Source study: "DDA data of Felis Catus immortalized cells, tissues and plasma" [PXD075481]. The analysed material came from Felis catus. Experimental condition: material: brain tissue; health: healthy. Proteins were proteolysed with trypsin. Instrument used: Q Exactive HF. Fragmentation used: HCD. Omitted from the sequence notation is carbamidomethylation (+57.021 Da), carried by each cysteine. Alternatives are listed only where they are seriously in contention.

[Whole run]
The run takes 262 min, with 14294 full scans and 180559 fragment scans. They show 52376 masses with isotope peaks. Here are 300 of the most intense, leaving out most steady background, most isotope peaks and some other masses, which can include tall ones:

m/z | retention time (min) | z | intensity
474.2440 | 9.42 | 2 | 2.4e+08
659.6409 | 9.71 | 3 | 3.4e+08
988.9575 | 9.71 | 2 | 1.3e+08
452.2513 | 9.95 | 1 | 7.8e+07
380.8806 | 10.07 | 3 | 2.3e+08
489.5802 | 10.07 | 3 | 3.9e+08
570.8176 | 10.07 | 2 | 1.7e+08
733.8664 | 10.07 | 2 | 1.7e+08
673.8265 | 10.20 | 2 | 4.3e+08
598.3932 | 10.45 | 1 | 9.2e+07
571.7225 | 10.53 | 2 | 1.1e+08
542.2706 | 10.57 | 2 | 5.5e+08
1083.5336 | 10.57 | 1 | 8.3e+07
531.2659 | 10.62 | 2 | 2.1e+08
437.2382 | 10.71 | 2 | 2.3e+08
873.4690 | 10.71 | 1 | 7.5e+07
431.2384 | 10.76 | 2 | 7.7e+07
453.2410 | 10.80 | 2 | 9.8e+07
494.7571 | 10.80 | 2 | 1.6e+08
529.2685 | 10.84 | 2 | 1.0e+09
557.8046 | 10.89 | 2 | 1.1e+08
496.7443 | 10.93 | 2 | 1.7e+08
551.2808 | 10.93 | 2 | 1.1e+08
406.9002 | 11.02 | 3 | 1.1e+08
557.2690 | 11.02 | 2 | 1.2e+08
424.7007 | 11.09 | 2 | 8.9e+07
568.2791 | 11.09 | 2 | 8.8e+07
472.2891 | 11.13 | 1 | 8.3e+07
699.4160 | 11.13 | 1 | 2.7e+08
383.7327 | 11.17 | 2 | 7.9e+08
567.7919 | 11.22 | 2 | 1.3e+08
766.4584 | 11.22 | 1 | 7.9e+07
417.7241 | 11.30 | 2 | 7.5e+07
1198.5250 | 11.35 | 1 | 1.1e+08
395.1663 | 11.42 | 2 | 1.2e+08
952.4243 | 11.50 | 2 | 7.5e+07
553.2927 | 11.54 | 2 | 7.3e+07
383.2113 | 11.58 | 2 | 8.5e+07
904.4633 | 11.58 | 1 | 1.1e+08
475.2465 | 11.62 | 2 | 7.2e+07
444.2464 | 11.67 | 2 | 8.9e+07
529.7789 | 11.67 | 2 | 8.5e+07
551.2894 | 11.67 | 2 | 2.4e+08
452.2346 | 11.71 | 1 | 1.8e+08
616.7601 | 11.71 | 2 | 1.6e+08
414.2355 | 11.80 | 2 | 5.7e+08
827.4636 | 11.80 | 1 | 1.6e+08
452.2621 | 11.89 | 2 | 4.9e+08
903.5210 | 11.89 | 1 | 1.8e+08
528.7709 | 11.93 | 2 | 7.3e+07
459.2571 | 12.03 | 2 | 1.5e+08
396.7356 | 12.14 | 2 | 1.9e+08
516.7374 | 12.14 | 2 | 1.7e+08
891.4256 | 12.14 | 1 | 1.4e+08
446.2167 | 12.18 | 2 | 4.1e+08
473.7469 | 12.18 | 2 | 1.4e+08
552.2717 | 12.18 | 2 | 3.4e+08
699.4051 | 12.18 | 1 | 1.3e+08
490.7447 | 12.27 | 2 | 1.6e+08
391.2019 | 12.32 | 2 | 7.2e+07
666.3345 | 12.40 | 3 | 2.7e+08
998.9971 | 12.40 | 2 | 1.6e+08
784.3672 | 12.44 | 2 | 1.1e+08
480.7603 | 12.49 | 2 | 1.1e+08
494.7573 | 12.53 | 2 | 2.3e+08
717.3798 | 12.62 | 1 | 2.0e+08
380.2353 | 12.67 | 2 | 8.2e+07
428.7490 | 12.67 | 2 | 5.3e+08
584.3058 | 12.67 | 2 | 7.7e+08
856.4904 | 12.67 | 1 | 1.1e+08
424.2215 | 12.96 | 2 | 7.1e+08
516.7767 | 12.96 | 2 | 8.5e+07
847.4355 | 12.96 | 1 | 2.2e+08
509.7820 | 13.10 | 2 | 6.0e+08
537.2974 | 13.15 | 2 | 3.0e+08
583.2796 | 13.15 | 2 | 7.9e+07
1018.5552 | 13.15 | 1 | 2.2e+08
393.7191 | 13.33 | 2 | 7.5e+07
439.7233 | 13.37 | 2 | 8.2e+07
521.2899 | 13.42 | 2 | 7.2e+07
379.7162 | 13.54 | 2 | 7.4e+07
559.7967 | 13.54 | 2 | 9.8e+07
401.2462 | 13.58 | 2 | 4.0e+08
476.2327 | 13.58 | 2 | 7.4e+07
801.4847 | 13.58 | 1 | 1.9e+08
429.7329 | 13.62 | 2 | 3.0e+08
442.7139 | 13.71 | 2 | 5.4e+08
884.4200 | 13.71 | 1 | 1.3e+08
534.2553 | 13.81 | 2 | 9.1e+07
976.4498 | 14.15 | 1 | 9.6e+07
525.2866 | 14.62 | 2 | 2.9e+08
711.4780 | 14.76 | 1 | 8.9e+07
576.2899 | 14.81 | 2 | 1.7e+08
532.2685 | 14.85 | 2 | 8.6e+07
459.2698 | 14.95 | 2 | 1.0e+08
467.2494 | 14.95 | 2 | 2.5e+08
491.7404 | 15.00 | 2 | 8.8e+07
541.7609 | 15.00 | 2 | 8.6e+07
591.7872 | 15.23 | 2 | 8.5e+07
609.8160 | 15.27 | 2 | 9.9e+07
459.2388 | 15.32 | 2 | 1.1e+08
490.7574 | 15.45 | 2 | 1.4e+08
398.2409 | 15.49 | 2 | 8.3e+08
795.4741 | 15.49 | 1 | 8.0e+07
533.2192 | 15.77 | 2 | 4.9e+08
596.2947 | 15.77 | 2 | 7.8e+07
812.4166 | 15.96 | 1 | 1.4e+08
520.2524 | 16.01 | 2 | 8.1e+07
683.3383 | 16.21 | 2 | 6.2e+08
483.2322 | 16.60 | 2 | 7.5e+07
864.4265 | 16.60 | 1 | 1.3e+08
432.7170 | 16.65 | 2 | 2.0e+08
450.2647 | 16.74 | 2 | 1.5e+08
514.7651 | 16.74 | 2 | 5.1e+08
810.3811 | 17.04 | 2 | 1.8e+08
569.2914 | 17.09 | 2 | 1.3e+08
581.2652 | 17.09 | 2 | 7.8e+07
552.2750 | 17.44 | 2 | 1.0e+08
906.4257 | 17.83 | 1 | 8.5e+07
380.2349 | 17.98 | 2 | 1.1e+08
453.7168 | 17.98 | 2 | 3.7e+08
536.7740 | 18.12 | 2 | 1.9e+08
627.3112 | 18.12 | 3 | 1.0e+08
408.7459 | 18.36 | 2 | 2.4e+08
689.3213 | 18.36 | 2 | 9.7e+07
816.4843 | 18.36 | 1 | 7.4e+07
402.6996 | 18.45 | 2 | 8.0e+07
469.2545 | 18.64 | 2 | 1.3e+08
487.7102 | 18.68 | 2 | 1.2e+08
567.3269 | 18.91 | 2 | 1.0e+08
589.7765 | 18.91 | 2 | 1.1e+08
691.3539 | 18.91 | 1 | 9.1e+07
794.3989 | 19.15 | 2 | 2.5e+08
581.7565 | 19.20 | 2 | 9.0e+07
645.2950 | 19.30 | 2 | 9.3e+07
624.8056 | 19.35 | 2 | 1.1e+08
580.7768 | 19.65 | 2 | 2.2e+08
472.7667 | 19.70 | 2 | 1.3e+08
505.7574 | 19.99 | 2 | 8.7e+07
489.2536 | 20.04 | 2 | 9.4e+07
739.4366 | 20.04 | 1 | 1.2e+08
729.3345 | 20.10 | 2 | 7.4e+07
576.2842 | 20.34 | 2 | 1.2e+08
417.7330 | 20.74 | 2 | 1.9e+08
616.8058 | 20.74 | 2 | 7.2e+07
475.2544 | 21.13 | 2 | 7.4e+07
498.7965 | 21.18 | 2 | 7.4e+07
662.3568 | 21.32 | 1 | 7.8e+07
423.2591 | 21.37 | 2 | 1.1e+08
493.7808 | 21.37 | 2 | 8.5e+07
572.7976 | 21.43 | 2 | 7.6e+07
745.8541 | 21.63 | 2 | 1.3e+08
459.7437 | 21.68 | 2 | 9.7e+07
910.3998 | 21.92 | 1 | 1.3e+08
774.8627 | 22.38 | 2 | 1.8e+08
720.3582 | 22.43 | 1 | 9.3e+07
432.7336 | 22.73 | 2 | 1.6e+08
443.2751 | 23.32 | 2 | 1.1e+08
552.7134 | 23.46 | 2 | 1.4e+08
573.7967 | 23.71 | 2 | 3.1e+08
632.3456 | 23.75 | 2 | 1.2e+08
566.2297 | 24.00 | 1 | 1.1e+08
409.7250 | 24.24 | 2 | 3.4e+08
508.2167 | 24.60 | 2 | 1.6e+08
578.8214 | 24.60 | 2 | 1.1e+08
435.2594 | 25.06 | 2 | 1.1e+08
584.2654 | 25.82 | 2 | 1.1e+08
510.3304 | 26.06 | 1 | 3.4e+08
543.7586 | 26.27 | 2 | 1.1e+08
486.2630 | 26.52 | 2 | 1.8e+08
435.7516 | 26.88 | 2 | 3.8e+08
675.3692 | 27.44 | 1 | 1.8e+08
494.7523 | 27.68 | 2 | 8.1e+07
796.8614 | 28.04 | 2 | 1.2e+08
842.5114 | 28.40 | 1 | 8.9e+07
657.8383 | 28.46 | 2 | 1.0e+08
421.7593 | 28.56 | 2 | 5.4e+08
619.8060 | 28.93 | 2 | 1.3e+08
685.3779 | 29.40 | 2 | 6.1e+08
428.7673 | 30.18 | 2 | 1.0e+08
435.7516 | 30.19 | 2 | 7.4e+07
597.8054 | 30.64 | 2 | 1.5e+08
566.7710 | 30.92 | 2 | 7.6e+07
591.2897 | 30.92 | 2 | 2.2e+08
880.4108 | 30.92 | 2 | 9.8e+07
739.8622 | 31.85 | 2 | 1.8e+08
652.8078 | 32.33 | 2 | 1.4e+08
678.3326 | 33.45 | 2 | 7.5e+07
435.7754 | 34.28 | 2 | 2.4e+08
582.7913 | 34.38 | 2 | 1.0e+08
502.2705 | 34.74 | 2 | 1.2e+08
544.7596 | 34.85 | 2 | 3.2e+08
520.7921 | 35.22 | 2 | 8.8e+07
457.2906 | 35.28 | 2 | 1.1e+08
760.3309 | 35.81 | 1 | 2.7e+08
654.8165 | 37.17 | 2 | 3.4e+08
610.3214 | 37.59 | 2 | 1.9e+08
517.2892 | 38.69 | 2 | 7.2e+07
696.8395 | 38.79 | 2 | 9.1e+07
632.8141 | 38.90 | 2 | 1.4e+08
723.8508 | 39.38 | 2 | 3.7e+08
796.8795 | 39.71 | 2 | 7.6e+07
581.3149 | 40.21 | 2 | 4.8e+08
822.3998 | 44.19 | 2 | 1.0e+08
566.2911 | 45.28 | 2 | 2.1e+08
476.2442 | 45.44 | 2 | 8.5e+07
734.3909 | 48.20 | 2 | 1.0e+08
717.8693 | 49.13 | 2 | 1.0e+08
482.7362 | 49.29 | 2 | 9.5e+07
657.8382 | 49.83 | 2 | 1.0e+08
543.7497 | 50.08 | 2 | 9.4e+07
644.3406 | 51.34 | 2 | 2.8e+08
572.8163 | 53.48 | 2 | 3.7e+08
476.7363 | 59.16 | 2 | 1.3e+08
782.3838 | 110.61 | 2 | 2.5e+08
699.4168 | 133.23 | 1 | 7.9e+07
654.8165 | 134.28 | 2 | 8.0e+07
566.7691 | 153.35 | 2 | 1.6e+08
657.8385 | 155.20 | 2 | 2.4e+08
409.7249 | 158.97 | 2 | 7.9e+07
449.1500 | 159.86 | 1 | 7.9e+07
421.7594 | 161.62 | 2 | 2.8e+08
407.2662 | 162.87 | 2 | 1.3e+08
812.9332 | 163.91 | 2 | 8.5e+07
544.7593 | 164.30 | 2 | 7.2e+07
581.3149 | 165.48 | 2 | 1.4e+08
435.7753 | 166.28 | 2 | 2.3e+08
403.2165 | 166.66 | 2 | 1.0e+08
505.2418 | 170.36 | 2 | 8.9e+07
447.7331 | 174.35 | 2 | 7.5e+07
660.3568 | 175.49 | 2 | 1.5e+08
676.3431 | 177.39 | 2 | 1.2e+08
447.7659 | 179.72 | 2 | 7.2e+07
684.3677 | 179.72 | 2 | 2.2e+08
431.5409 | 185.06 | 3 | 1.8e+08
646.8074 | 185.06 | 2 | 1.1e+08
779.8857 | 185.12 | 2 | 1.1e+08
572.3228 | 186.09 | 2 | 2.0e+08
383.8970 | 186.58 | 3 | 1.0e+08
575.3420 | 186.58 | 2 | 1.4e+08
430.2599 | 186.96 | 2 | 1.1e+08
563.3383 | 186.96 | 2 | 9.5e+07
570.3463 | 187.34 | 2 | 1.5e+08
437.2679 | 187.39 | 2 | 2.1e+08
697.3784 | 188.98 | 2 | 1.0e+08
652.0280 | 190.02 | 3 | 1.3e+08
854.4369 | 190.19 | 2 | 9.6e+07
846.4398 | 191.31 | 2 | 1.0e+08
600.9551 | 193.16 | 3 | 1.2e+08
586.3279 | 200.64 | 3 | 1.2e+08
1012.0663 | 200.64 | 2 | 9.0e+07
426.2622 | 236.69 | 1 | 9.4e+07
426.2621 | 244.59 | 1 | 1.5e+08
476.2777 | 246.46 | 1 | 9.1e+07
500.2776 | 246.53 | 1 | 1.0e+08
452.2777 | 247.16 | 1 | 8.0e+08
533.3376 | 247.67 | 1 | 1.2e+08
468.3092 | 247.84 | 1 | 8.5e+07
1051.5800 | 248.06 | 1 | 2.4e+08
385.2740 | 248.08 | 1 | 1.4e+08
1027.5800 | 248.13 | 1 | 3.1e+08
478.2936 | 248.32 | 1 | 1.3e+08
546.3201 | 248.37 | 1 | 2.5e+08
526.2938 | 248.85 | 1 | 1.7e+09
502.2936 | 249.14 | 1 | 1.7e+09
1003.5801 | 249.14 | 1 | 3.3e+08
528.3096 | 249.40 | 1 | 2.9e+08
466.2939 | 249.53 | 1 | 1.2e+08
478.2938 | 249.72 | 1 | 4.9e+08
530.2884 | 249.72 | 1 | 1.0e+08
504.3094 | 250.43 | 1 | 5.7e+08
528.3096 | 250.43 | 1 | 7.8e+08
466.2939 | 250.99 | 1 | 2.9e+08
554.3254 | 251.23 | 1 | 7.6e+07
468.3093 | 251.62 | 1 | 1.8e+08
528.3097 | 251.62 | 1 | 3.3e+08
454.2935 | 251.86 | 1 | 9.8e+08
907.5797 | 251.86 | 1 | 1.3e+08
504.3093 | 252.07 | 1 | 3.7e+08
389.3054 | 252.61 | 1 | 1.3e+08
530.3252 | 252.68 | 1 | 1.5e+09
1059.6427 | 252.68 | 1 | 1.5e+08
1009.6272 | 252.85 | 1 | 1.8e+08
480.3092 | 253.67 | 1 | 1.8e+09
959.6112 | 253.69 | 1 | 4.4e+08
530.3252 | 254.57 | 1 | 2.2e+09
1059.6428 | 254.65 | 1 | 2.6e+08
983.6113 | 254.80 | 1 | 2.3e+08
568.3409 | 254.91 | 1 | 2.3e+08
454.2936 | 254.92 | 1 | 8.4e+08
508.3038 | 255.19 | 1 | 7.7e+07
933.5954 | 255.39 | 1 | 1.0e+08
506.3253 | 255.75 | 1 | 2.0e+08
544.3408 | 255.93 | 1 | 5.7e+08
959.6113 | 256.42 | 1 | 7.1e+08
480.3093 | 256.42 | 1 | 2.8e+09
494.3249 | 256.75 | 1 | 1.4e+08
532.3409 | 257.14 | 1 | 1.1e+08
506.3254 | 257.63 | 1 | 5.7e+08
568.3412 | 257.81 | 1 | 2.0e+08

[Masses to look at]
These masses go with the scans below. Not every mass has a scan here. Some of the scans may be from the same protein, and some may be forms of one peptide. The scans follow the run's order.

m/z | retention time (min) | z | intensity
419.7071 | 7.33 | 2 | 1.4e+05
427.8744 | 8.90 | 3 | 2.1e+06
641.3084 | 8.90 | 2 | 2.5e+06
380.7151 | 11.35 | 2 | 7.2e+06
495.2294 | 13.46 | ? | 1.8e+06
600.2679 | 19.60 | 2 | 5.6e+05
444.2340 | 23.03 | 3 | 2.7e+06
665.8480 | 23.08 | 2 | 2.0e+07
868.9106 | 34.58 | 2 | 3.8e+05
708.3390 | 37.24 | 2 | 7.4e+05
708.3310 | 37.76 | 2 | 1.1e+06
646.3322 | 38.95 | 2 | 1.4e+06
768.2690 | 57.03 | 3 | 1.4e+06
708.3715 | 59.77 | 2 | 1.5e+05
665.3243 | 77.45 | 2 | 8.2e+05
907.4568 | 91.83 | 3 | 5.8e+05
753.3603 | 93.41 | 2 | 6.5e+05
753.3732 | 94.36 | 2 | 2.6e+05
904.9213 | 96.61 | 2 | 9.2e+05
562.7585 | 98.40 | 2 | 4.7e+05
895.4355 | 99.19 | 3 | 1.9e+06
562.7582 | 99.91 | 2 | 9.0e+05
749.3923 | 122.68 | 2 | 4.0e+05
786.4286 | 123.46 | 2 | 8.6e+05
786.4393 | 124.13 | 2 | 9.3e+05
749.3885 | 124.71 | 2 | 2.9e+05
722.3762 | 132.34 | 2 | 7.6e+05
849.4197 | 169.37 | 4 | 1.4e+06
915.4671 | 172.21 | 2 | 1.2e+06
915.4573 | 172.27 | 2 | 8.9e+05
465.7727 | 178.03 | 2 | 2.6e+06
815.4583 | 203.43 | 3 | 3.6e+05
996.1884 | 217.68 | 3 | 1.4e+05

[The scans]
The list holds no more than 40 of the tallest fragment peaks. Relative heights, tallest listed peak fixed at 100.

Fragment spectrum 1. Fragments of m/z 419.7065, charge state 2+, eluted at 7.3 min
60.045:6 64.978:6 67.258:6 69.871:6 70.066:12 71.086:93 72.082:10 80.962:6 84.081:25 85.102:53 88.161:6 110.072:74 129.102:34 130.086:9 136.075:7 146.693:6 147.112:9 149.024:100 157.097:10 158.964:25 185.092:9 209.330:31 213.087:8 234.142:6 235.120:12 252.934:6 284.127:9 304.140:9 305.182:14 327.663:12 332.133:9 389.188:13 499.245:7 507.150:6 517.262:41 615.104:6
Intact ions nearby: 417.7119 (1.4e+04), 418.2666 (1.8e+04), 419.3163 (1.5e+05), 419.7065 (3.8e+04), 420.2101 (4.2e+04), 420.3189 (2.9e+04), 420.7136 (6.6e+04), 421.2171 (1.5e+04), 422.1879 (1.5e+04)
Leading candidate: SPHPDASK
How sure: very likely
Assigned peaks: 110.07 imm(H), 517.26 y5, 129.10 y1-H2O, 84.08 imm(K-NH3), 305.18 y3, 327.66 y6²⁺, 70.07 imm(P), 157.10 a2, 130.09 y1-NH3, 304.14 b3-H2O, 185.09 b2, 147.11 y1, 499.25 y5-H2O, 234.14 y2, 60.05 a1

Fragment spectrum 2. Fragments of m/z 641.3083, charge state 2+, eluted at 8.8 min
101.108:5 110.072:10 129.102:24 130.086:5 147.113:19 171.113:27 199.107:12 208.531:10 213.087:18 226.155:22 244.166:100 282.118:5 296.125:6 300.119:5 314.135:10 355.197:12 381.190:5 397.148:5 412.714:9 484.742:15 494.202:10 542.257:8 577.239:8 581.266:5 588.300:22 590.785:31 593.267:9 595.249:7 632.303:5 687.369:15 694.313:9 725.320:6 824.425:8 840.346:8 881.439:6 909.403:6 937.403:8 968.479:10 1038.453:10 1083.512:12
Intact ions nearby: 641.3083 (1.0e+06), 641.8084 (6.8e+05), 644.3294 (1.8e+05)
Leading candidate: TPDSGHVSQEPK
How sure: near certain
Assigned peaks: 244.17 y2, 590.79 y11²⁺, 171.11 a2, 129.10 y1-H2O, 226.16 y2-H2O, 588.30 y5, 147.11 y1, 213.09 PD internal, 687.37 y6, 484.74 y9²⁺, 1083.51 y10, 199.11 b2, 355.20 y3-H2O, 110.07 imm(H), 314.14 b3, 968.48 y9, 494.20 PDSGH internal, 1038.45 b10, 412.71 y7²⁺, 694.31 b7, 593.27 PDSGHV internal, 824.43 y7, 542.26 y10²⁺, 577.24 b6-H2O, 595.25 b6, 909.40 b9, 296.13 b3-H2O, 881.44 y8, 397.15 DSGH internal, 130.09 y1-NH3, 282.12 SGH internal, 632.30 p-H2O²⁺, 300.12 PDS internal, 101.11 imm(K), 381.19 SGHV internal

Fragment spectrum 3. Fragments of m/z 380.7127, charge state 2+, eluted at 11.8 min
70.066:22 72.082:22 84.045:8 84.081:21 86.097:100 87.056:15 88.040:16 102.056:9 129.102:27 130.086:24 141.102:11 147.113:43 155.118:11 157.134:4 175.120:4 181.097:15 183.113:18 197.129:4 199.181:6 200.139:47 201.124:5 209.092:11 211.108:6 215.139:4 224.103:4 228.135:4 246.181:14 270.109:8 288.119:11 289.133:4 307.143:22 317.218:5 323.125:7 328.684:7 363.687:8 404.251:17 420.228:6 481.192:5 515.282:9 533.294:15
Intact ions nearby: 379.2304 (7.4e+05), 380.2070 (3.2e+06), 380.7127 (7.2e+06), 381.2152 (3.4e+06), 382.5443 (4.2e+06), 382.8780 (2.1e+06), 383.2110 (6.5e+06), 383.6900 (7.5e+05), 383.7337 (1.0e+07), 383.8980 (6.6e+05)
Leading candidate: NLESAVK
How sure: near certain
Assigned peaks: 86.10 imm(L/I), 200.14 a2, 147.11 y1, 129.10 y1-H2O, 130.09 y1-NH3, 72.08 imm(V), 84.08 imm(K-NH3), 404.25 y4, 87.06 a1, 533.29 y5, 246.18 y2, 288.12 ESA internal, 515.28 y5-H2O, 102.06 imm(E), 270.11 ESA-H2O internal, 84.05 imm(E-H2O), 211.11 b2-NH3, 317.22 y3, 228.14 b2

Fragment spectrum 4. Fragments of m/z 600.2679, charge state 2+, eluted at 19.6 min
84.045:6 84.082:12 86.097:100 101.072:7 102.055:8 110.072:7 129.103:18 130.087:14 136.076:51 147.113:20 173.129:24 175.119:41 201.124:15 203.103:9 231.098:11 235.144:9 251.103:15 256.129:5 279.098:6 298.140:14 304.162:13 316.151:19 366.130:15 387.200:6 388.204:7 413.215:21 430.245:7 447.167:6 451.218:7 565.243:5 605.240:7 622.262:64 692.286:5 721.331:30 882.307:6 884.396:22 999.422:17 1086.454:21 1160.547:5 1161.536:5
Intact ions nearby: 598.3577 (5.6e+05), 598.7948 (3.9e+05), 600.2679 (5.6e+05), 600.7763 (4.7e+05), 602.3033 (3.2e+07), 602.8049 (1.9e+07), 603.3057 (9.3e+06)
Leading candidate: ISDYVGTCER
How sure: near certain
Assigned peaks: 86.10 imm(L/I), 622.26 y5, 136.08 imm(Y), 175.12 y1, 721.33 y6, 173.13 a2, 884.40 y7, 1086.45 y9, 316.15 b3, 999.42 y8, 366.13 SDY internal, 251.10 DY-CO internal, 201.12 b2, 298.14 b3-H2O, 304.16 y2, 102.06 imm(E), 605.24 y5-NH3, 447.17 y3-NH3, 279.10 DY internal, 84.05 imm(E-H2O), 565.24 y4

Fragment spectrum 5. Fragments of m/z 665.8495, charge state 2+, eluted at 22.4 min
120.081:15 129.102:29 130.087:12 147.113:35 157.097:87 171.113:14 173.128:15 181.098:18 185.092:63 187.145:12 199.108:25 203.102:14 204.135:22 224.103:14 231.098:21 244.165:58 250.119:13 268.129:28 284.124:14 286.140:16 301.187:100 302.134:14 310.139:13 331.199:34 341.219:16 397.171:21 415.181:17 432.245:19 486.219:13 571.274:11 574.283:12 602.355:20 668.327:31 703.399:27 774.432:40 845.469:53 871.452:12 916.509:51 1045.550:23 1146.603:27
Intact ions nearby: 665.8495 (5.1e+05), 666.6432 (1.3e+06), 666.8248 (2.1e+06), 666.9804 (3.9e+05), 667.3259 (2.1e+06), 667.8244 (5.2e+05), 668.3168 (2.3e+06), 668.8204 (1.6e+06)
Leading candidate: SPTEAAATGLTSPK
How sure: near certain
Assigned peaks: 157.10 a2, 185.09 b2, 244.17 y2, 845.47 y9, 916.51 y10, 774.43 y8, 147.11 y1, 331.20 y3, 129.10 y1-H2O, 268.13 b3-H2O, 703.40 y7, 1146.60 y12, 199.11 PT internal, 1045.55 y11, 231.10 TE internal, 397.17 b4-H2O, 602.36 y6, 432.25 y4, 181.10 PT-H2O internal, 415.18 b4, 286.14 b3, 302.13 TEA internal, 171.11 GL internal, 203.10 TE-CO internal, 284.12 TEA-H2O internal, 486.22 b5, 130.09 y1-NH3

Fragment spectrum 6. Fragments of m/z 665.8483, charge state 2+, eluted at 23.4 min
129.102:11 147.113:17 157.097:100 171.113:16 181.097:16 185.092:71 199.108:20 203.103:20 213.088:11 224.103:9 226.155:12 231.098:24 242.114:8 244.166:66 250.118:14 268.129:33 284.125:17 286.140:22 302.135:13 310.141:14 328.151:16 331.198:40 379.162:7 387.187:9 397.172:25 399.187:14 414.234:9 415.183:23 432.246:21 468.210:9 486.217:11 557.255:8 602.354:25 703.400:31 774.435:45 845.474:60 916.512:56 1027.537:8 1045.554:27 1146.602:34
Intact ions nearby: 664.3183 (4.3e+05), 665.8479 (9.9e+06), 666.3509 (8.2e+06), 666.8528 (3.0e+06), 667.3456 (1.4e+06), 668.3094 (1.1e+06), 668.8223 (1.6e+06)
Same precursor as scan 5. Shared peaks include scan 5's y4, y6, y7, y8, y9, y10, y11 and y12.
Leading candidate: SPTEAAATGLTSPK
How sure: near certain
Assigned peaks: 157.10 a2, 185.09 b2, 244.17 y2, 845.47 y9, 916.51 y10, 774.44 y8, 331.20 y3, 1146.60 y12, 268.13 b3-H2O, 703.40 y7, 1045.55 y11, 602.35 y6, 397.17 b4-H2O, 231.10 TE internal, 415.18 b4, 286.14 b3, 432.25 y4, 199.11 PT internal, 203.10 TE-CO internal, 147.11 y1, 284.13 TEA-H2O internal, 181.10 PT-H2O internal, 171.11 GL internal, 328.15 PTE internal, 399.19 PTEA internal, 310.14 PTE-H2O internal, 302.14 TEA internal, 226.16 y2-H2O, 129.10 y1-H2O, 486.22 b5, 213.09 TE-H2O internal, 468.21 b5-H2O, 387.19 a4, 414.23 y4-H2O, 1027.54 y11-H2O, 557.26 b6

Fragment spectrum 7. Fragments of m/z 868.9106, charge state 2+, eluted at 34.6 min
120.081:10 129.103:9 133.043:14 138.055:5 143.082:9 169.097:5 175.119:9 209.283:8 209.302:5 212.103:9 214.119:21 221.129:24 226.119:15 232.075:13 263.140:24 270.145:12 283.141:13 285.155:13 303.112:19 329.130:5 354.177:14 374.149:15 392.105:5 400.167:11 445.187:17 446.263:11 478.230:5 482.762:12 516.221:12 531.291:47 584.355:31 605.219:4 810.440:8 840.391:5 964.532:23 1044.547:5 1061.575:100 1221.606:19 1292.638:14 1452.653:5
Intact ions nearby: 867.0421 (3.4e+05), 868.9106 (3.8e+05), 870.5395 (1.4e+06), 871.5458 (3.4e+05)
Leading candidate: AAAACACPPGPEPGLAAR
How sure: near certain
Assigned peaks: 1061.58 y11, 531.29 y11²⁺, 584.36 y6, 964.53 y10, 214.12 b3, 1221.61 y12, 303.11 AAC internal, 445.19 b5, 374.15 AAAC internal, 1292.64 y13, 133.04 imm(C(cam)), 285.16 b4, 232.08 AC internal, 516.22 b6, 482.76 y10²⁺, 143.08 b2, 175.12 y1, 810.44 y8, 478.23 PPGPE internal, 1452.65 y14, 392.11 CAC internal, 329.13 ACP internal, 1044.55 y11-NH3

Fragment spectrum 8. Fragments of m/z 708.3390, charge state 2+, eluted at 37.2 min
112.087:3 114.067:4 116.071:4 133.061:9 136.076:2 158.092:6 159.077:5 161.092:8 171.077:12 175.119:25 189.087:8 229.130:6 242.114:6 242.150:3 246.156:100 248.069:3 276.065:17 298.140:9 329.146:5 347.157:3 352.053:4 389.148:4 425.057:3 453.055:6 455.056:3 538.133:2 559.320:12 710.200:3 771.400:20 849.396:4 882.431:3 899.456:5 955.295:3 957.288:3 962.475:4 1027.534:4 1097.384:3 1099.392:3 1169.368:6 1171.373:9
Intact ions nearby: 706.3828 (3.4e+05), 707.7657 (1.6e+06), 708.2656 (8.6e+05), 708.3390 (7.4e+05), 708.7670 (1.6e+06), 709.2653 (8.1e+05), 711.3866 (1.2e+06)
Leading candidate: DCLQQPDAALER
How sure: near certain
Assigned peaks: 175.12 y1, 771.40 y7, 276.07 b2, 559.32 y5, 158.09 y1-NH3, 899.46 y8, 389.15 b3, 882.43 y8-NH3, 112.09 imm(R-NH3), 248.07 a2

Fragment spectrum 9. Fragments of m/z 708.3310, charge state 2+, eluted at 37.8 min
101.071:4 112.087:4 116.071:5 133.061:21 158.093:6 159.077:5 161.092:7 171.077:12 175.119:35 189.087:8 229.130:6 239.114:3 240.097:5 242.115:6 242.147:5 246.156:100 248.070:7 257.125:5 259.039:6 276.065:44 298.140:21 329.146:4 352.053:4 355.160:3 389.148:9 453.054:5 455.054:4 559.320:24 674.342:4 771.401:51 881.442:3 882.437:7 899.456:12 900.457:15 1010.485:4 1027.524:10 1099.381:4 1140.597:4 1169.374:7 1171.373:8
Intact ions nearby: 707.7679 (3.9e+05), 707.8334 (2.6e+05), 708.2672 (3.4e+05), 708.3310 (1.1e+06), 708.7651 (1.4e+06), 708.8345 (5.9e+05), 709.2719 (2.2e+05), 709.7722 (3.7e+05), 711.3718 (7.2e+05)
Same precursor as scan 8. Recurring here: scan 8's b2, b3, y1, y5, y7 and y8.
Leading candidate: DCLQQPDAALER
How sure: near certain
Assigned peaks: 771.40 y7, 276.07 b2, 175.12 y1, 559.32 y5, 899.46 y8, 1027.52 y9, 389.15 b3, 248.07 a2, 882.44 y8-NH3, 229.13 QQ-CO internal, 158.09 y1-NH3, 257.13 QQ internal, 112.09 imm(R-NH3), 1010.49 y9-NH3, 674.34 y6, 101.07 imm(Q), 1140.60 y10, 881.44 y8-H2O, 355.16 PDAA internal

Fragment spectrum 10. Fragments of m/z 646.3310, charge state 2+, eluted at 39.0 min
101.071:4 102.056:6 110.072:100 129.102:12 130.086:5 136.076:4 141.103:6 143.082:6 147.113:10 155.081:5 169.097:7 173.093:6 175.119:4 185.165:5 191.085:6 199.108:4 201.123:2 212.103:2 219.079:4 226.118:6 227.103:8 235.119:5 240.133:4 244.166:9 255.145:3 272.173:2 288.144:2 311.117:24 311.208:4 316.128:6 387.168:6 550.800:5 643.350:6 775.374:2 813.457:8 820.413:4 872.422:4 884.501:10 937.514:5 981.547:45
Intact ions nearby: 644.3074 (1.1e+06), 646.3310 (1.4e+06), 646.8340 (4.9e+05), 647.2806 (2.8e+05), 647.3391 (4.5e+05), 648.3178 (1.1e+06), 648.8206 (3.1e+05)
Leading candidate: [Acetyl]-MHPAGLAAAGTPR
How sure: near certain
Assigned peaks: 110.07 imm(H), 981.55 y11, 311.12 b2, 884.50 y10, 813.46 y9, 169.10 PA internal, 141.10 PA-CO internal, 143.08 AA internal, 226.12 PAG internal, 643.35 y7, 550.80 y12-H2O²⁺, 235.12 HP internal, 175.12 y1, 199.11 TP internal, 255.15 y2-NH3, 272.17 y2

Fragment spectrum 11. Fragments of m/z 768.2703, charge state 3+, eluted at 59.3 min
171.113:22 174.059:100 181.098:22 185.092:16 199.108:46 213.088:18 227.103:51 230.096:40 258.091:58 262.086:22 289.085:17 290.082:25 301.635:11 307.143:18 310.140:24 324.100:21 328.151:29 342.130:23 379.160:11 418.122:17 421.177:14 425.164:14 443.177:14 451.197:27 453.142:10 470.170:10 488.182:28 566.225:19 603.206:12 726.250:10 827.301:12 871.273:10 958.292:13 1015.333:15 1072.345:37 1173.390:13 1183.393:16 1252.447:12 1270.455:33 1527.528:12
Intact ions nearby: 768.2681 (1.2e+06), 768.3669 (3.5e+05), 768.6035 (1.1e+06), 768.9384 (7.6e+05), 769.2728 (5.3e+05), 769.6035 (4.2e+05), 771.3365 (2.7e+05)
Leading candidate: unassigned

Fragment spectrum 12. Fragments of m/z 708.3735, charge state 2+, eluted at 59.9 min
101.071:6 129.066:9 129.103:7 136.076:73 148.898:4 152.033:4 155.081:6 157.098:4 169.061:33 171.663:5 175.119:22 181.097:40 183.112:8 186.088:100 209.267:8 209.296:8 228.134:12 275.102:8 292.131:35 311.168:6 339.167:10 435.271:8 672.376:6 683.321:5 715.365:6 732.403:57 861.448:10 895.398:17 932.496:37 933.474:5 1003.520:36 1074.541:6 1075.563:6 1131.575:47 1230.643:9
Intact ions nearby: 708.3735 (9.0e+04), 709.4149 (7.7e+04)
Leading candidate: GQVGAAAEPAEFIR
How sure: near certain
Assigned peaks: 186.09 b2, 732.40 y6, 1131.58 y11, 932.50 y8, 1003.52 y9, 169.06 b2-NH3, 175.12 y1, 228.13 QV internal, 861.45 y7, 1230.64 y12, 129.07 GA internal, 435.27 y3, 129.10 VG-CO internal, 101.07 imm(Q), 157.10 VG internal

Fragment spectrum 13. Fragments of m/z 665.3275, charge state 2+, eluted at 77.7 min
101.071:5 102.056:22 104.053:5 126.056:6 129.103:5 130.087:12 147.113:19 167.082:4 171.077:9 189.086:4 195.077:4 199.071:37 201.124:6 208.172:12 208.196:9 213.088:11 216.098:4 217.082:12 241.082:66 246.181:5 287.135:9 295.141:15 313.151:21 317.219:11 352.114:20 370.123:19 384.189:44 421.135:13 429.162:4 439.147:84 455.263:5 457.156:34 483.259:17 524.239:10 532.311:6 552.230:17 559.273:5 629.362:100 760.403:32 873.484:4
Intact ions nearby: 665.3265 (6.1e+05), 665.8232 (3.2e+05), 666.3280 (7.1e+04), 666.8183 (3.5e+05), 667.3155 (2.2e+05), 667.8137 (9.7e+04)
Leading candidate: [Gln->pyro-Glu]-QEESLMPSQAVK
How sure: near certain
Assigned peaks: 629.36 y6, 439.15 b4-H2O, 241.08 b2, 384.19 PSQA internal, 199.07 ES-H2O internal, 457.16 b4, 760.40 y7, 102.06 imm(E), 313.15 PSQ internal, 352.11 b3-H2O, 370.12 b3, 147.11 y1, 552.23 b5-H2O, 483.26 PSQAV internal, 295.14 PSQ-H2O internal, 130.09 y1-NH3, 217.08 ES internal, 317.22 y3, 213.09 a2, 287.14 SQA internal, 201.12 SL internal, 532.31 y5, 246.18 y2, 129.10 y1-H2O, 104.05 imm(M), 101.07 imm(Q), 429.16 a4, 189.09 ES-CO internal, 873.48 y8, 216.10 SQ internal

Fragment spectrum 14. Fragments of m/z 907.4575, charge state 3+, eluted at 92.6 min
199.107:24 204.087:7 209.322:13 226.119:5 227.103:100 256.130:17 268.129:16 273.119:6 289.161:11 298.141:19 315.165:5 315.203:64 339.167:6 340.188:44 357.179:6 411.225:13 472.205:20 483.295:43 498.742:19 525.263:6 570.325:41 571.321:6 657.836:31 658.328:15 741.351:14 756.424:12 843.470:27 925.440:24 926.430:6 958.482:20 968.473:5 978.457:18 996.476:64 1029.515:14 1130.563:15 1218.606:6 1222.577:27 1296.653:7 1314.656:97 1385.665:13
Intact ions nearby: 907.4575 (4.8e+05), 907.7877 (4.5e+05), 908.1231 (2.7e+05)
Leading candidate: SPAPTAGASGQAPELAPSTADSSVSPAPAK
How sure: near certain
Assigned peaks: 227.10 PE internal, 1314.66 y14, 996.48 b12, 315.20 y3, 340.19 PEL internal, 483.30 y5, 570.33 y6, 657.84 y14²⁺, 843.47 y9, 1222.58 b14, 925.44 b11, 199.11 PT internal, 472.21 PSTAD internal, 958.48 y10, 298.14 APE internal, 978.46 b12-H2O, 256.13 b3, 1130.56 y12, 1029.52 y11, 411.23 APEL internal, 1385.67 y15, 756.42 y8, 1296.65 y14-H2O, 525.26 b6, 357.18 APST internal, 273.12 SGQ internal

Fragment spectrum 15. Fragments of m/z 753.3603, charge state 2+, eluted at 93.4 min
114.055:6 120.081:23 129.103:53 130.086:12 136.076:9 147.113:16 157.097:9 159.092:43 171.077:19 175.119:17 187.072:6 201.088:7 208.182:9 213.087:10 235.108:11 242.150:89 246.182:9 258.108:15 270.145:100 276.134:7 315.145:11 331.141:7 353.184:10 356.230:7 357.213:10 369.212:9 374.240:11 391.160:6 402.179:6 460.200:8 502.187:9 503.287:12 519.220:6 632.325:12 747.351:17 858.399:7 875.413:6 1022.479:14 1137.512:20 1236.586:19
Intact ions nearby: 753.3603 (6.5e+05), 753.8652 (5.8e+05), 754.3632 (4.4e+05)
Leading candidate: [Acetyl]-AGVVDFQDEEQVK
How sure: near certain
Assigned peaks: 270.15 b3, 242.15 a3, 129.10 y1-H2O, 120.08 imm(F), 1137.51 y9, 1236.59 y10, 171.08 b2, 747.35 y6, 147.11 y1, 258.11 EQ internal, 1022.48 y8, 632.33 y5, 503.29 y4, 130.09 y1-NH3, 374.24 y3, 357.21 y3-NH3, 369.21 b4, 157.10 GV internal, 246.18 y2, 356.23 y3-H2O, 276.13 FQ internal, 391.16 DFQ internal, 875.41 y7, 114.06 b1

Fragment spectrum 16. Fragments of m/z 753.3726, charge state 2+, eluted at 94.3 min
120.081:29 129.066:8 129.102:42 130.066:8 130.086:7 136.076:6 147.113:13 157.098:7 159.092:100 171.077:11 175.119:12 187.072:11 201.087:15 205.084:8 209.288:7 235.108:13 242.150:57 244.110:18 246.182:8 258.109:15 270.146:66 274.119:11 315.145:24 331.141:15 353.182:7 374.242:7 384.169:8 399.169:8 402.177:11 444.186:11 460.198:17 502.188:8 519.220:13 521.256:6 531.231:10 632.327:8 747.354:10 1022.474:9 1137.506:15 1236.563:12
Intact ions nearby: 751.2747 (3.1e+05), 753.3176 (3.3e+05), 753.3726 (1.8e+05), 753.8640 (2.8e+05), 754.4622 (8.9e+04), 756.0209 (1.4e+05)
Same precursor as scan 15. Shared peaks include that scan's b3, y1, y2, y3, y5, y6, y8 and y9.
Leading candidate: [Acetyl]-AGVVDFQDEEQVK
How sure: very likely
Assigned peaks: 270.15 b3, 242.15 a3, 129.10 y1-H2O, 120.08 imm(F), 1137.51 y9, 147.11 y1, 171.08 b2, 747.35 y6, 1022.47 y8, 246.18 y2, 632.33 y5, 374.24 y3, 130.09 y1-NH3

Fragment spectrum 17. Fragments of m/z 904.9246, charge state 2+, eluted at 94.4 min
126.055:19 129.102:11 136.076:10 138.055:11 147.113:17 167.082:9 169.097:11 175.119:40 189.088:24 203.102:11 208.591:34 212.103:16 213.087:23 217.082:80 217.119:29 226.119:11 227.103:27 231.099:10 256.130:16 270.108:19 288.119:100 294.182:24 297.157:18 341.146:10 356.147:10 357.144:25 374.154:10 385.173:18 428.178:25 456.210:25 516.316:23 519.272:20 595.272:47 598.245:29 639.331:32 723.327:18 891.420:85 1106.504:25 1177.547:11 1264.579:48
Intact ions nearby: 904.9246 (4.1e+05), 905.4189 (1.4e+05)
Leading candidate: SEAASVSATNPAQGEDFK
How sure: near certain
Assigned peaks: 288.12 b3, 891.42 y8, 217.08 b2, 1264.58 y12, 595.27 y5, 598.25 PAQGED internal, 1106.50 y10, 428.18 b5-H2O, 294.18 y2, 189.09 a2, 270.11 b3-H2O, 723.33 y6, 297.16 PAQ internal, 147.11 y1, 212.10 NP internal, 169.10 PA internal, 129.10 y1-H2O, 1177.55 y11, 341.15 b4-H2O

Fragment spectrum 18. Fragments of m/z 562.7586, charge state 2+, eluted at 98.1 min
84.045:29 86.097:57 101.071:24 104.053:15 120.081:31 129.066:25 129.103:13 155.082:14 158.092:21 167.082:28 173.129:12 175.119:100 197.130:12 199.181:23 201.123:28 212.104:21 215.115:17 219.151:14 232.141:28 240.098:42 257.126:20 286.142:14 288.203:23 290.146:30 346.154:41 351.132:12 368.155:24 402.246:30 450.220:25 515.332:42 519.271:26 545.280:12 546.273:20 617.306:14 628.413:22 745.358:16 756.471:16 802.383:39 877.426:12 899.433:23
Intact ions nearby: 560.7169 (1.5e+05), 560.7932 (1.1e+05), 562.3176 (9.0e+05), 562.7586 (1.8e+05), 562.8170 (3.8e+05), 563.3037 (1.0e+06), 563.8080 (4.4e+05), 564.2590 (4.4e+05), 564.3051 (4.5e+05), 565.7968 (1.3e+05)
Leading candidate: [Gln->pyro-Glu]-QMDGSSFTLR
How sure: toss-up
Assigned peaks: 175.12 y1, 86.10 imm(L/I), 120.08 imm(F), 84.05 a1, 101.07 imm(Q), 288.20 y2, 158.09 y1-NH3, 104.05 imm(M)

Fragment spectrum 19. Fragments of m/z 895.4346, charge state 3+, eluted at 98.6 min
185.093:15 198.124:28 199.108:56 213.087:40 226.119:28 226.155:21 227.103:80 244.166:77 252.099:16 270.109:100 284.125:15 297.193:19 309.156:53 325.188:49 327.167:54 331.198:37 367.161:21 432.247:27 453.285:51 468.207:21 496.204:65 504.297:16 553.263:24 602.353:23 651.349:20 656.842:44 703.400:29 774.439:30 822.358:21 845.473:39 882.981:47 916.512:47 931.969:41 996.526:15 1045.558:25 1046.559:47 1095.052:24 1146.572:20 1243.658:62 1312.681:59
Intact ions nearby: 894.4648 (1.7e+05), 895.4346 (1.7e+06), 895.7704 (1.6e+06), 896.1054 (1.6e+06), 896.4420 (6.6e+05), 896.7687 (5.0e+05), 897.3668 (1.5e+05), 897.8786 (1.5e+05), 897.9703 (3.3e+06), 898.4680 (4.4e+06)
Against scan 5, this peptide measures about 1353.60 Da heavier. The peaks in common include scan 5's y3, y4, y6, y7, y8, y9, y10 and y11.
Leading candidate: GPDPEPTQPGAVKS[Phospho]PTEAAATGLTSPK
How sure: very likely
Assigned peaks: 270.11 b3, 227.10 PE internal, 244.17 y2, 496.20 b5, 1243.66 y13, 1312.68 y14-H3PO4, 199.11 PT internal, 327.17 PTQ internal, 309.16 PTQ-H2O internal, 453.29 PGAVK internal, 325.19 PGAV internal, 882.98 y19-H3PO4²⁺, 916.51 y10, 656.84 y14-H3PO4²⁺, 931.97 y19²⁺, 213.09 PD internal, 845.47 y9, 331.20 y3, 774.44 y8, 703.40 y7, 226.12 QP internal, 198.12 QP-CO internal, 432.25 y4, 1045.56 y11, 1095.05 y22²⁺, 553.26 PEPTQ internal, 602.35 y6, 367.16 b4, 822.36 b8, 468.21 a5, 226.16 y2-H2O, 252.10 b3-H2O, 185.09 SP internal

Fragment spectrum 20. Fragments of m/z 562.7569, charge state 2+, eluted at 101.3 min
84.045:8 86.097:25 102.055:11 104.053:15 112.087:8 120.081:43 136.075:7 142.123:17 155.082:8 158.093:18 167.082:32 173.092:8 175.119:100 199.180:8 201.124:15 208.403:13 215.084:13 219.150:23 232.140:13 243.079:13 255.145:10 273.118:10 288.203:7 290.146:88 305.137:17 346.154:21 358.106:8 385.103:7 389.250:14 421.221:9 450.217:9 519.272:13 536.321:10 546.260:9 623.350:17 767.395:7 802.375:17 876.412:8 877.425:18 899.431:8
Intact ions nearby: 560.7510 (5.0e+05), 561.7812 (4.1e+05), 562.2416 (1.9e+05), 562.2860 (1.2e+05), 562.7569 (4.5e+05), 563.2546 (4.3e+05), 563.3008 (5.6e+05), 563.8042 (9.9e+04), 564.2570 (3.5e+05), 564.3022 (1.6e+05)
Leading candidate: [Gln->pyro-Glu]-QMDGSSFTLR
How sure: near certain
Assigned peaks: 175.12 y1, 120.08 imm(F), 86.10 imm(L/I), 158.09 y1-NH3, 623.35 y5, 104.05 imm(M), 389.25 y3, 215.08 a2, 243.08 b2, 536.32 y4, 84.05 a1, 112.09 imm(R-NH3), 358.11 b3, 767.40 y7, 288.20 y2

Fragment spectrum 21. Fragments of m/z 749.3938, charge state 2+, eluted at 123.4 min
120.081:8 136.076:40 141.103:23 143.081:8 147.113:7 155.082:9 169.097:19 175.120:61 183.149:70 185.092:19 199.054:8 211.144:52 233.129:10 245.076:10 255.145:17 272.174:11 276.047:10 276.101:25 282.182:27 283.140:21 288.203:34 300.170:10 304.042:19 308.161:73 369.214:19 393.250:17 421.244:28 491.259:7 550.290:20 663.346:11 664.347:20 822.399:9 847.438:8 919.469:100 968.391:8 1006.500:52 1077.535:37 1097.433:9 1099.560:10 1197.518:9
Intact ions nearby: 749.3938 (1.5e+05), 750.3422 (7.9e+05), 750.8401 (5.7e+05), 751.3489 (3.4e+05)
Leading candidate: [Gln->pyro-Glu]-QVPLASPSSMSAALR
How sure: near certain
Assigned peaks: 919.47 y9, 308.16 b3, 183.15 PL-CO internal, 175.12 y1, 1006.50 y10, 211.14 PL internal, 1077.54 y11, 288.20 y2, 421.24 b4, 282.18 PLA internal, 369.21 PLAS internal, 185.09 SP internal, 393.25 a4, 143.08 AA internal

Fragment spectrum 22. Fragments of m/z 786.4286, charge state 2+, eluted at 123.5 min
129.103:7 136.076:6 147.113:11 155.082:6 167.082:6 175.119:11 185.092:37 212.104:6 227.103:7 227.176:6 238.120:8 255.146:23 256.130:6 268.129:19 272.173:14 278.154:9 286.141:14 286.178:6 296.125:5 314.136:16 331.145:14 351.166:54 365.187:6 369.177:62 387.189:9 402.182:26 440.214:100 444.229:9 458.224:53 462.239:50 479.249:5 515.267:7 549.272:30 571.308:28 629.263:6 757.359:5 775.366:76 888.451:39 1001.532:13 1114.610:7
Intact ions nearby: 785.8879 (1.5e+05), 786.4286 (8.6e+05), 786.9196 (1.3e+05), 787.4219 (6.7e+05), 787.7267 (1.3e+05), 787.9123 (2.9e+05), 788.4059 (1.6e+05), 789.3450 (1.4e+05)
Leading candidate: [Acetyl]-AATTALILPESPSMK
How sure: near certain
Assigned peaks: 440.21 b5-H2O, 775.37 y7, 369.18 b4-H2O, 458.22 b5, 462.24 y4, 888.45 y8, 185.09 b2, 549.27 y5, 571.31 b6, 268.13 b3-H2O, 314.14 PES internal, 286.14 b3, 1001.53 y9, 147.11 y1, 387.19 b4, 278.15 y2, 444.23 y4-H2O, 129.10 y1-H2O, 227.10 PE internal, 1114.61 y10, 286.18 TAL internal, 629.26 PESPSM internal, 365.19 y3, 167.08 b2-H2O, 227.18 LI internal, 757.36 y7-H2O, 296.13 PES-H2O internal

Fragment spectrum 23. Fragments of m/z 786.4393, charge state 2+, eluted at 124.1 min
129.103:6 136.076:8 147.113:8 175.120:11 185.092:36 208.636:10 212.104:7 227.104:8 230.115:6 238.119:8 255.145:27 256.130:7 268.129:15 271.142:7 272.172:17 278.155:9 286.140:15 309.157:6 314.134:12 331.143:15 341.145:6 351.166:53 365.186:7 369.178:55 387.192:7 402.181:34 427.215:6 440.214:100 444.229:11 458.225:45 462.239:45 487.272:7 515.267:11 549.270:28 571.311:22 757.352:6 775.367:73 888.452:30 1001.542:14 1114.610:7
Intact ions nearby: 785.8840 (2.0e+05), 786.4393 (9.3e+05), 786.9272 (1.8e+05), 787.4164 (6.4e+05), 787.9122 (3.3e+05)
The same precursor as scan 22. Recurring here: that scan's y2, y3, y4, y5, y7, y8, y9 and y10.
Leading candidate: [Acetyl]-AATTALILPESPSMK
How sure: very likely
Assigned peaks: 440.21 b5-H2O, 775.37 y7, 369.18 b4-H2O, 462.24 y4, 458.23 b5, 185.09 b2, 888.45 y8, 549.27 y5, 571.31 b6, 268.13 b3-H2O, 286.14 b3, 1001.54 y9, 314.13 PES internal, 444.23 y4-H2O, 278.16 y2, 147.11 y1, 227.10 PE internal, 1114.61 y10, 387.19 b4, 365.19 y3, 757.35 y7-H2O, 129.10 y1-H2O

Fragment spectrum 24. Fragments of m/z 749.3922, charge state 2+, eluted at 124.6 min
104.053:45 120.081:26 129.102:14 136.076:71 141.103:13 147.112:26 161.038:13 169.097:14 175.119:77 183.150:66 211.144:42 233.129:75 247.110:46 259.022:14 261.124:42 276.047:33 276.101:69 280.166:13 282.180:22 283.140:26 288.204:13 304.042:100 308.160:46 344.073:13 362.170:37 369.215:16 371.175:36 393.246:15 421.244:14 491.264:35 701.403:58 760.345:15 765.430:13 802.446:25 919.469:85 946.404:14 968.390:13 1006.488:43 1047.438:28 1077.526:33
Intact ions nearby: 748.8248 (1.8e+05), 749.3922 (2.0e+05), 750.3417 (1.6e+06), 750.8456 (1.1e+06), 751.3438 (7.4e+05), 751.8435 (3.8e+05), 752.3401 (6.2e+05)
The same precursor as scan 21. Shared peaks include scan 21's b3, b4, y1, y2, y9, y10 and y11.
Leading candidate: [Gln->pyro-Glu]-QVPLASPSSMSAALR
How sure: very likely
Assigned peaks: 919.47 y9, 175.12 y1, 308.16 b3, 104.05 imm(M), 1006.49 y10, 1077.53 y11, 282.18 PLA internal, 369.22 PLAS internal, 393.25 a4, 421.24 b4, 280.17 a3, 288.20 y2

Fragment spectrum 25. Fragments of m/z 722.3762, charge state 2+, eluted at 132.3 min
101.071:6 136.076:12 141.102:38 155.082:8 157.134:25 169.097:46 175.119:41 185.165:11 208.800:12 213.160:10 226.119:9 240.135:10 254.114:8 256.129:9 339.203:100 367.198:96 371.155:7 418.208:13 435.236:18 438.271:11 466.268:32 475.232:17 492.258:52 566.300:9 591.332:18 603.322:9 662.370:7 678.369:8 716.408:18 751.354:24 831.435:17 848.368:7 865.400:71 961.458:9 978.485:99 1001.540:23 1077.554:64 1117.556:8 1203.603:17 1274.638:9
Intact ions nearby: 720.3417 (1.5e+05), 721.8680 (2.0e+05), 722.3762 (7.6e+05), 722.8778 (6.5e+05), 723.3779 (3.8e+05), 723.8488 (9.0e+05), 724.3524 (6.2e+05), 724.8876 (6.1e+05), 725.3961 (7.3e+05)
Leading candidate: [Gln->pyro-Glu]-QAAIVLNCVGPYR
How sure: near certain
Assigned peaks: 339.20 a4, 978.49 y8, 367.20 b4, 865.40 y7, 1077.55 y9, 492.26 y4, 175.12 y1, 466.27 b5, 751.35 y6, 435.24 y3, 591.33 y5, 475.23 y4-NH3, 418.21 y3-NH3, 136.08 imm(Y), 185.17 IV-CO internal, 438.27 a5, 213.16 IV internal, 226.12 a3, 961.46 y8-NH3, 155.08 a2, 254.11 b3, 848.37 y7-NH3, 101.07 imm(Q)

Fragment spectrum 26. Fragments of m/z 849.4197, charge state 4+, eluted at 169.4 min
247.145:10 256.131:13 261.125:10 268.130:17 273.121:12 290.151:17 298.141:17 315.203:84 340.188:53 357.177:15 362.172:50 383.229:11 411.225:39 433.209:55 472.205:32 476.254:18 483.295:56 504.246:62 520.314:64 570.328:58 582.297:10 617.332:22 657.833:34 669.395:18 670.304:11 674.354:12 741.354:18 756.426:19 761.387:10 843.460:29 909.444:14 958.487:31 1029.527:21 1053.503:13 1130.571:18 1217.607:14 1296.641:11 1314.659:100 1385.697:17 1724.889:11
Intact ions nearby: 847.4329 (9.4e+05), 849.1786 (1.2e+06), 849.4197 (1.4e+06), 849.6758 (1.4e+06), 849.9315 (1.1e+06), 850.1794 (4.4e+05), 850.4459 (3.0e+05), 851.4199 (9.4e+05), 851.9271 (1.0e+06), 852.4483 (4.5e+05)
Leading candidate: DVFAALGSPAPTAGASGQAPELAPSTADSSVSPAPAK as its M+1 isotope
How sure: likely
Runners-up: DVFAALGSPAPTAGASGQ[Deamidated]APELAPSTADSSVSPAPAK - long shot
The 1 Da shift has two readings: isotope or deamidation.
Assigned peaks (best match): 1314.66 y14, 315.20 y3, 504.25 b5, 570.33 y6, 483.30 y5, 433.21 b4, 340.19 PEL internal, 362.17 b3, 411.23 APEL internal, 657.83 y14²⁺, 472.21 PSTAD internal, 958.49 y10, 843.46 y9, 617.33 b6, 1029.53 y11, 756.43 y8, 669.40 y7, 476.25 a5, 1130.57 y12, 298.14 APE internal, 290.15 FAA internal, 1385.70 y15, 357.18 APST internal, 1217.61 y13, 256.13 SPA internal, 273.12 SGQ internal, 674.35 b7, 1296.64 y14-H2O, 1724.89 y18, 247.15 VF internal, 761.39 b8

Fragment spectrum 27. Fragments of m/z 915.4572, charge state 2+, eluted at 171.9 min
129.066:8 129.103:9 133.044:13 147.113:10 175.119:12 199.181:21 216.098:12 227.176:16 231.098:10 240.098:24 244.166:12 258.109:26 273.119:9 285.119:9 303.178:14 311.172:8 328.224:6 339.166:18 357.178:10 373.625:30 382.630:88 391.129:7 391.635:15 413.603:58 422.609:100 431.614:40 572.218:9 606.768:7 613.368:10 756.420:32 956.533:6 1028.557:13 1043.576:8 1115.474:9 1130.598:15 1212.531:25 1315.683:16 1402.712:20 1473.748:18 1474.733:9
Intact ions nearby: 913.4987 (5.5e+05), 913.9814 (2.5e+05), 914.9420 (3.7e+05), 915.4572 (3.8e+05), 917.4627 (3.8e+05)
Leading candidate: EQVASGQSSSLPWAVAGR
How sure: near certain
Assigned peaks: 756.42 y7, 258.11 b2, 240.10 b2-H2O, 1402.71 y14, 339.17 b3-H2O, 1473.75 y15, 1315.68 y13, 1130.60 y11, 303.18 y3, 175.12 y1, 216.10 ASG internal, 357.18 b3, 273.12 SGQ internal, 1043.58 y10, 956.53 y9

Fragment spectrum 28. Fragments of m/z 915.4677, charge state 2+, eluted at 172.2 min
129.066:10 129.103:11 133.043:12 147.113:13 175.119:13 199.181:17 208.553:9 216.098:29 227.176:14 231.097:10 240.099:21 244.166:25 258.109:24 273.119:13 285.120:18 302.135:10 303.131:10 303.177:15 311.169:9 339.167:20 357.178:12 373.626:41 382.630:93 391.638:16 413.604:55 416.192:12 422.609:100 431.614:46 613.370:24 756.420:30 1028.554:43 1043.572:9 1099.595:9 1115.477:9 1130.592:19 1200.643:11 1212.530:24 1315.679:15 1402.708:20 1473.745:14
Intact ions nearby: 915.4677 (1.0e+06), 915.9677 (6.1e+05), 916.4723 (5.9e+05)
Same precursor as scan 27 and at about the same time. Recurring here: scan 27's y1, y3, y7, y10, y11, y13, y14 and y15.
Leading candidate: EQVASGQSSSLPWAVAGR
How sure: near certain
Assigned peaks: 756.42 y7, 216.10 ASG internal, 258.11 b2, 240.10 b2-H2O, 1402.71 y14, 339.17 b3-H2O, 1130.59 y11, 285.12 QSS-H2O internal, 303.18 y3, 1315.68 y13, 1473.75 y15, 175.12 y1, 273.12 SGQ internal, 357.18 b3, 303.13 QSS internal, 1043.57 y10

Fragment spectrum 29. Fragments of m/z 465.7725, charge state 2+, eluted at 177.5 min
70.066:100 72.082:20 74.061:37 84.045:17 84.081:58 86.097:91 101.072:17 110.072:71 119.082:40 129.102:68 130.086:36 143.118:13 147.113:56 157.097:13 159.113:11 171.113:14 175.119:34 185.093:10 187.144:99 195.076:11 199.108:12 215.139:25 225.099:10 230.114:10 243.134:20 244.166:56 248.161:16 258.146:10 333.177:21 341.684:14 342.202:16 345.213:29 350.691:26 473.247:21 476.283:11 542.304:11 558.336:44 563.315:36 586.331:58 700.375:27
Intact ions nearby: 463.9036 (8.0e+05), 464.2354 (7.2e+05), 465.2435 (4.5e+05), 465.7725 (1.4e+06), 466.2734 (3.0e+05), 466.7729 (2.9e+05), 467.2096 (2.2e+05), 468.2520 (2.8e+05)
Leading candidate: TLIEVMPK
How sure: long shot
Assigned peaks: 70.07 imm(P), 187.14 a2, 86.10 imm(L/I), 129.10 y1-H2O, 84.08 imm(K-NH3), 244.17 y2, 147.11 y1, 74.06 a1, 130.09 y1-NH3, 215.14 b2, 243.13 IE internal, 72.08 imm(V), 84.05 imm(E-H2O), 342.20 IEV internal

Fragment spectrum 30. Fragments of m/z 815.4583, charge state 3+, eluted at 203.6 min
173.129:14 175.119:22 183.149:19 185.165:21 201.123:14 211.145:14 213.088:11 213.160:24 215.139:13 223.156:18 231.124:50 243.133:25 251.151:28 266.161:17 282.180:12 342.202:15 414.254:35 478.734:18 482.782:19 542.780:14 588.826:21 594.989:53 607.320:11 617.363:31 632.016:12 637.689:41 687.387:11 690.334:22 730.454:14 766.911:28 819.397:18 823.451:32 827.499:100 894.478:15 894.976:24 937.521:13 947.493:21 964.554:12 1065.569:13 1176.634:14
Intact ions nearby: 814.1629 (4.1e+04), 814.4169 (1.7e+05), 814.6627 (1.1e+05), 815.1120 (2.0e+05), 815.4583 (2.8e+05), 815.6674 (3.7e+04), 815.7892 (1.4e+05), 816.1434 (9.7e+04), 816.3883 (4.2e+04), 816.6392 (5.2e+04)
Leading candidate: VLELSIPASPEQIQHLAGAIAER as its M+2 isotope
How sure: very likely
Assigned peaks: 766.91 y14²⁺, 894.98 y17²⁺ 13C, 213.16 b2, 175.12 y1, 185.17 a2, 894.48 y17²⁺, 342.20 b3, 937.52 y9

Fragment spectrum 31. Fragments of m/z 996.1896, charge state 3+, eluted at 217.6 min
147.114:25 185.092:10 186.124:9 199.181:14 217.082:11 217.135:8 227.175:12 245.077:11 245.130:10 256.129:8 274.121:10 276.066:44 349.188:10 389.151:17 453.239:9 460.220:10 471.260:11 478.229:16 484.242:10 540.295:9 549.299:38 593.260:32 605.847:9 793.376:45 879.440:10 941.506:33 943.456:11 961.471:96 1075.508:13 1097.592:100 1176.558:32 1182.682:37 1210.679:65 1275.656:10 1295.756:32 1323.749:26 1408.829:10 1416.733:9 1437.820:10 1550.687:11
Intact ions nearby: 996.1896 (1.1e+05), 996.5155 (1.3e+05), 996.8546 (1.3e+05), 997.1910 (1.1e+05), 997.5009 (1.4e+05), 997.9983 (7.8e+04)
Leading candidate: LGRPTLSSEVGIIICDVTNPASLDEMAK
How sure: very likely
Assigned peaks: 1097.59 b11, 961.47 y9, 1210.68 b12, 793.38 y7, 276.07 CD internal, 549.30 b11²⁺, 1182.68 a12, 941.51 b9, 593.26 y5, 1176.56 y11, 1323.75 b13, 147.11 y1, 389.15 ICD internal, 478.23 y4, 199.18 II-CO internal, 1075.51 y10, 227.18 II internal, 943.46 y9-H2O, 471.26 b9²⁺, 217.08 SE internal, 245.08 DE internal, 1550.69 y14, 274.12 IC internal, 484.24 PASLD internal, 460.22 y4-H2O, 349.19 y3, 605.85 b12²⁺, 540.30 b11-H2O²⁺, 256.13 PAS internal

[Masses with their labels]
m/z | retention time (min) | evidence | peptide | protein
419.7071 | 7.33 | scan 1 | SPHPDASK | RAP1GAP
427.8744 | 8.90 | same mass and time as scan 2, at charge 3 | TPDSGHVSQEPK | RAP1GAP
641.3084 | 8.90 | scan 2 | TPDSGHVSQEPK | RAP1GAP
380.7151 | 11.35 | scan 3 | NLESAVK | NCKAP1
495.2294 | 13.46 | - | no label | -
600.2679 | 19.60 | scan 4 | ISDYVGTCER | MBLAC2
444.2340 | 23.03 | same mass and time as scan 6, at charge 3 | SPTEAAATGLTSPK | NCAM1
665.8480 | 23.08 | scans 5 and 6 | SPTEAAATGLTSPK | NCAM1
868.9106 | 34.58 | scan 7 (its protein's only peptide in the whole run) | AAAACACPPGPEPGLAAR | UAP1L1 (rests on one peptide)
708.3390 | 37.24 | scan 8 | DCLQQPDAALER | DOC2A
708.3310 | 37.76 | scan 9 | DCLQQPDAALER | DOC2A
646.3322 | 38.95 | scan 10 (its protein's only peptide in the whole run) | [Acetyl]-MHPAGLAAAGTPR | YIF1B (rests on one peptide)
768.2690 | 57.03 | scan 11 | no label | -
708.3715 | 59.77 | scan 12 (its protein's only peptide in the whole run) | GQVGAAAEPAEFIR | Tetratricopeptide repeat domain 9 (A0ABI7Y1C9) (rests on one peptide)
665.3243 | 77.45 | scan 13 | [Gln->pyro-Glu]-QEESLMPSQAVK | MAP4K2
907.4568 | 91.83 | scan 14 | SPAPTAGASGQAPELAPSTADSSVSPAPAK | NCAM1
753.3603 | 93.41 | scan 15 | [Acetyl]-AGVVDFQDEEQVK | COA7
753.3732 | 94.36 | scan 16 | [Acetyl]-AGVVDFQDEEQVK | COA7
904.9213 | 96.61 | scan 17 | SEAASVSATNPAQGEDFK | NCAM1
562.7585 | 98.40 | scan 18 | [Gln->pyro-Glu]-QMDGSSFTLR (uncertain) | SCCPDH, if the peptide is right
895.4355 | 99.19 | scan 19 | GPDPEPTQPGAVKS[Phospho]PTEAAATGLTSPK | NCAM1
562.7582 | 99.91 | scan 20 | [Gln->pyro-Glu]-QMDGSSFTLR | SCCPDH
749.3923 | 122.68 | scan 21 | [Gln->pyro-Glu]-QVPLASPSSMSAALR | DOC2A
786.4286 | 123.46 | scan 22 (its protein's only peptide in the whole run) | [Acetyl]-AATTALILPESPSMK | COMMD10 (rests on one peptide)
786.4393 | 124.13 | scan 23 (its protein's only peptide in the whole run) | [Acetyl]-AATTALILPESPSMK | COMMD10 (rests on one peptide)
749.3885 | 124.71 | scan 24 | [Gln->pyro-Glu]-QVPLASPSSMSAALR | DOC2A
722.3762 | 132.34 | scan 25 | [Gln->pyro-Glu]-QAAIVLNCVGPYR | SCCPDH
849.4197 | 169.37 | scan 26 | DVFAALGSPAPTAGASGQAPELAPSTADSSVSPAPAK as its M+1 isotope (uncertain) | NCAM1
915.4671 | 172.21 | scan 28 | EQVASGQSSSLPWAVAGR | SCCPDH
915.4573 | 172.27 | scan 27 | EQVASGQSSSLPWAVAGR | SCCPDH
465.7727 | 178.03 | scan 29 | TLIEVMPK (only a guess) | CYFIP2, if the peptide is right
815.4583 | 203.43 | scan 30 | VLELSIPASPEQIQHLAGAIAER as its M+2 isotope | LAMB2
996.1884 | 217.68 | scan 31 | LGRPTLSSEVGIIICDVTNPASLDEMAK | SCCPDH

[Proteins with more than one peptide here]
- Scans 1 and 2: 2 peptides of Rap-GAP domain-containing protein (RAP1GAP, A0ABI8AHN3). These scans cover residues 612-623 and 721-728 of its 753 residues.
- Scans 5, 6, 14, 17, 19 and 26: 5 peptides of Neural cell adhesion molecule 1 (NCAM1, A0ABI7ZJP6). These scans cover residues 988-1032 and 1048-1084 of its 1125 residues.
- Scans 8, 9, 21 and 24: 2 peptides of Double C2-like domain-containing protein (DOC2A, A0ABI7ZUF9). These scans cover residues 217-231 and 372-383 of its 401 residues.
- Scans 20, 25, 27, 28 and 31: 4 peptides of Saccharopine dehydrogenase-like oxidoreductase (SCCPDH, A0ABI7WS54). These scans cover residues 30-47, 63-103 and 330-339 of its 429 residues. Scan 18 may belong here too.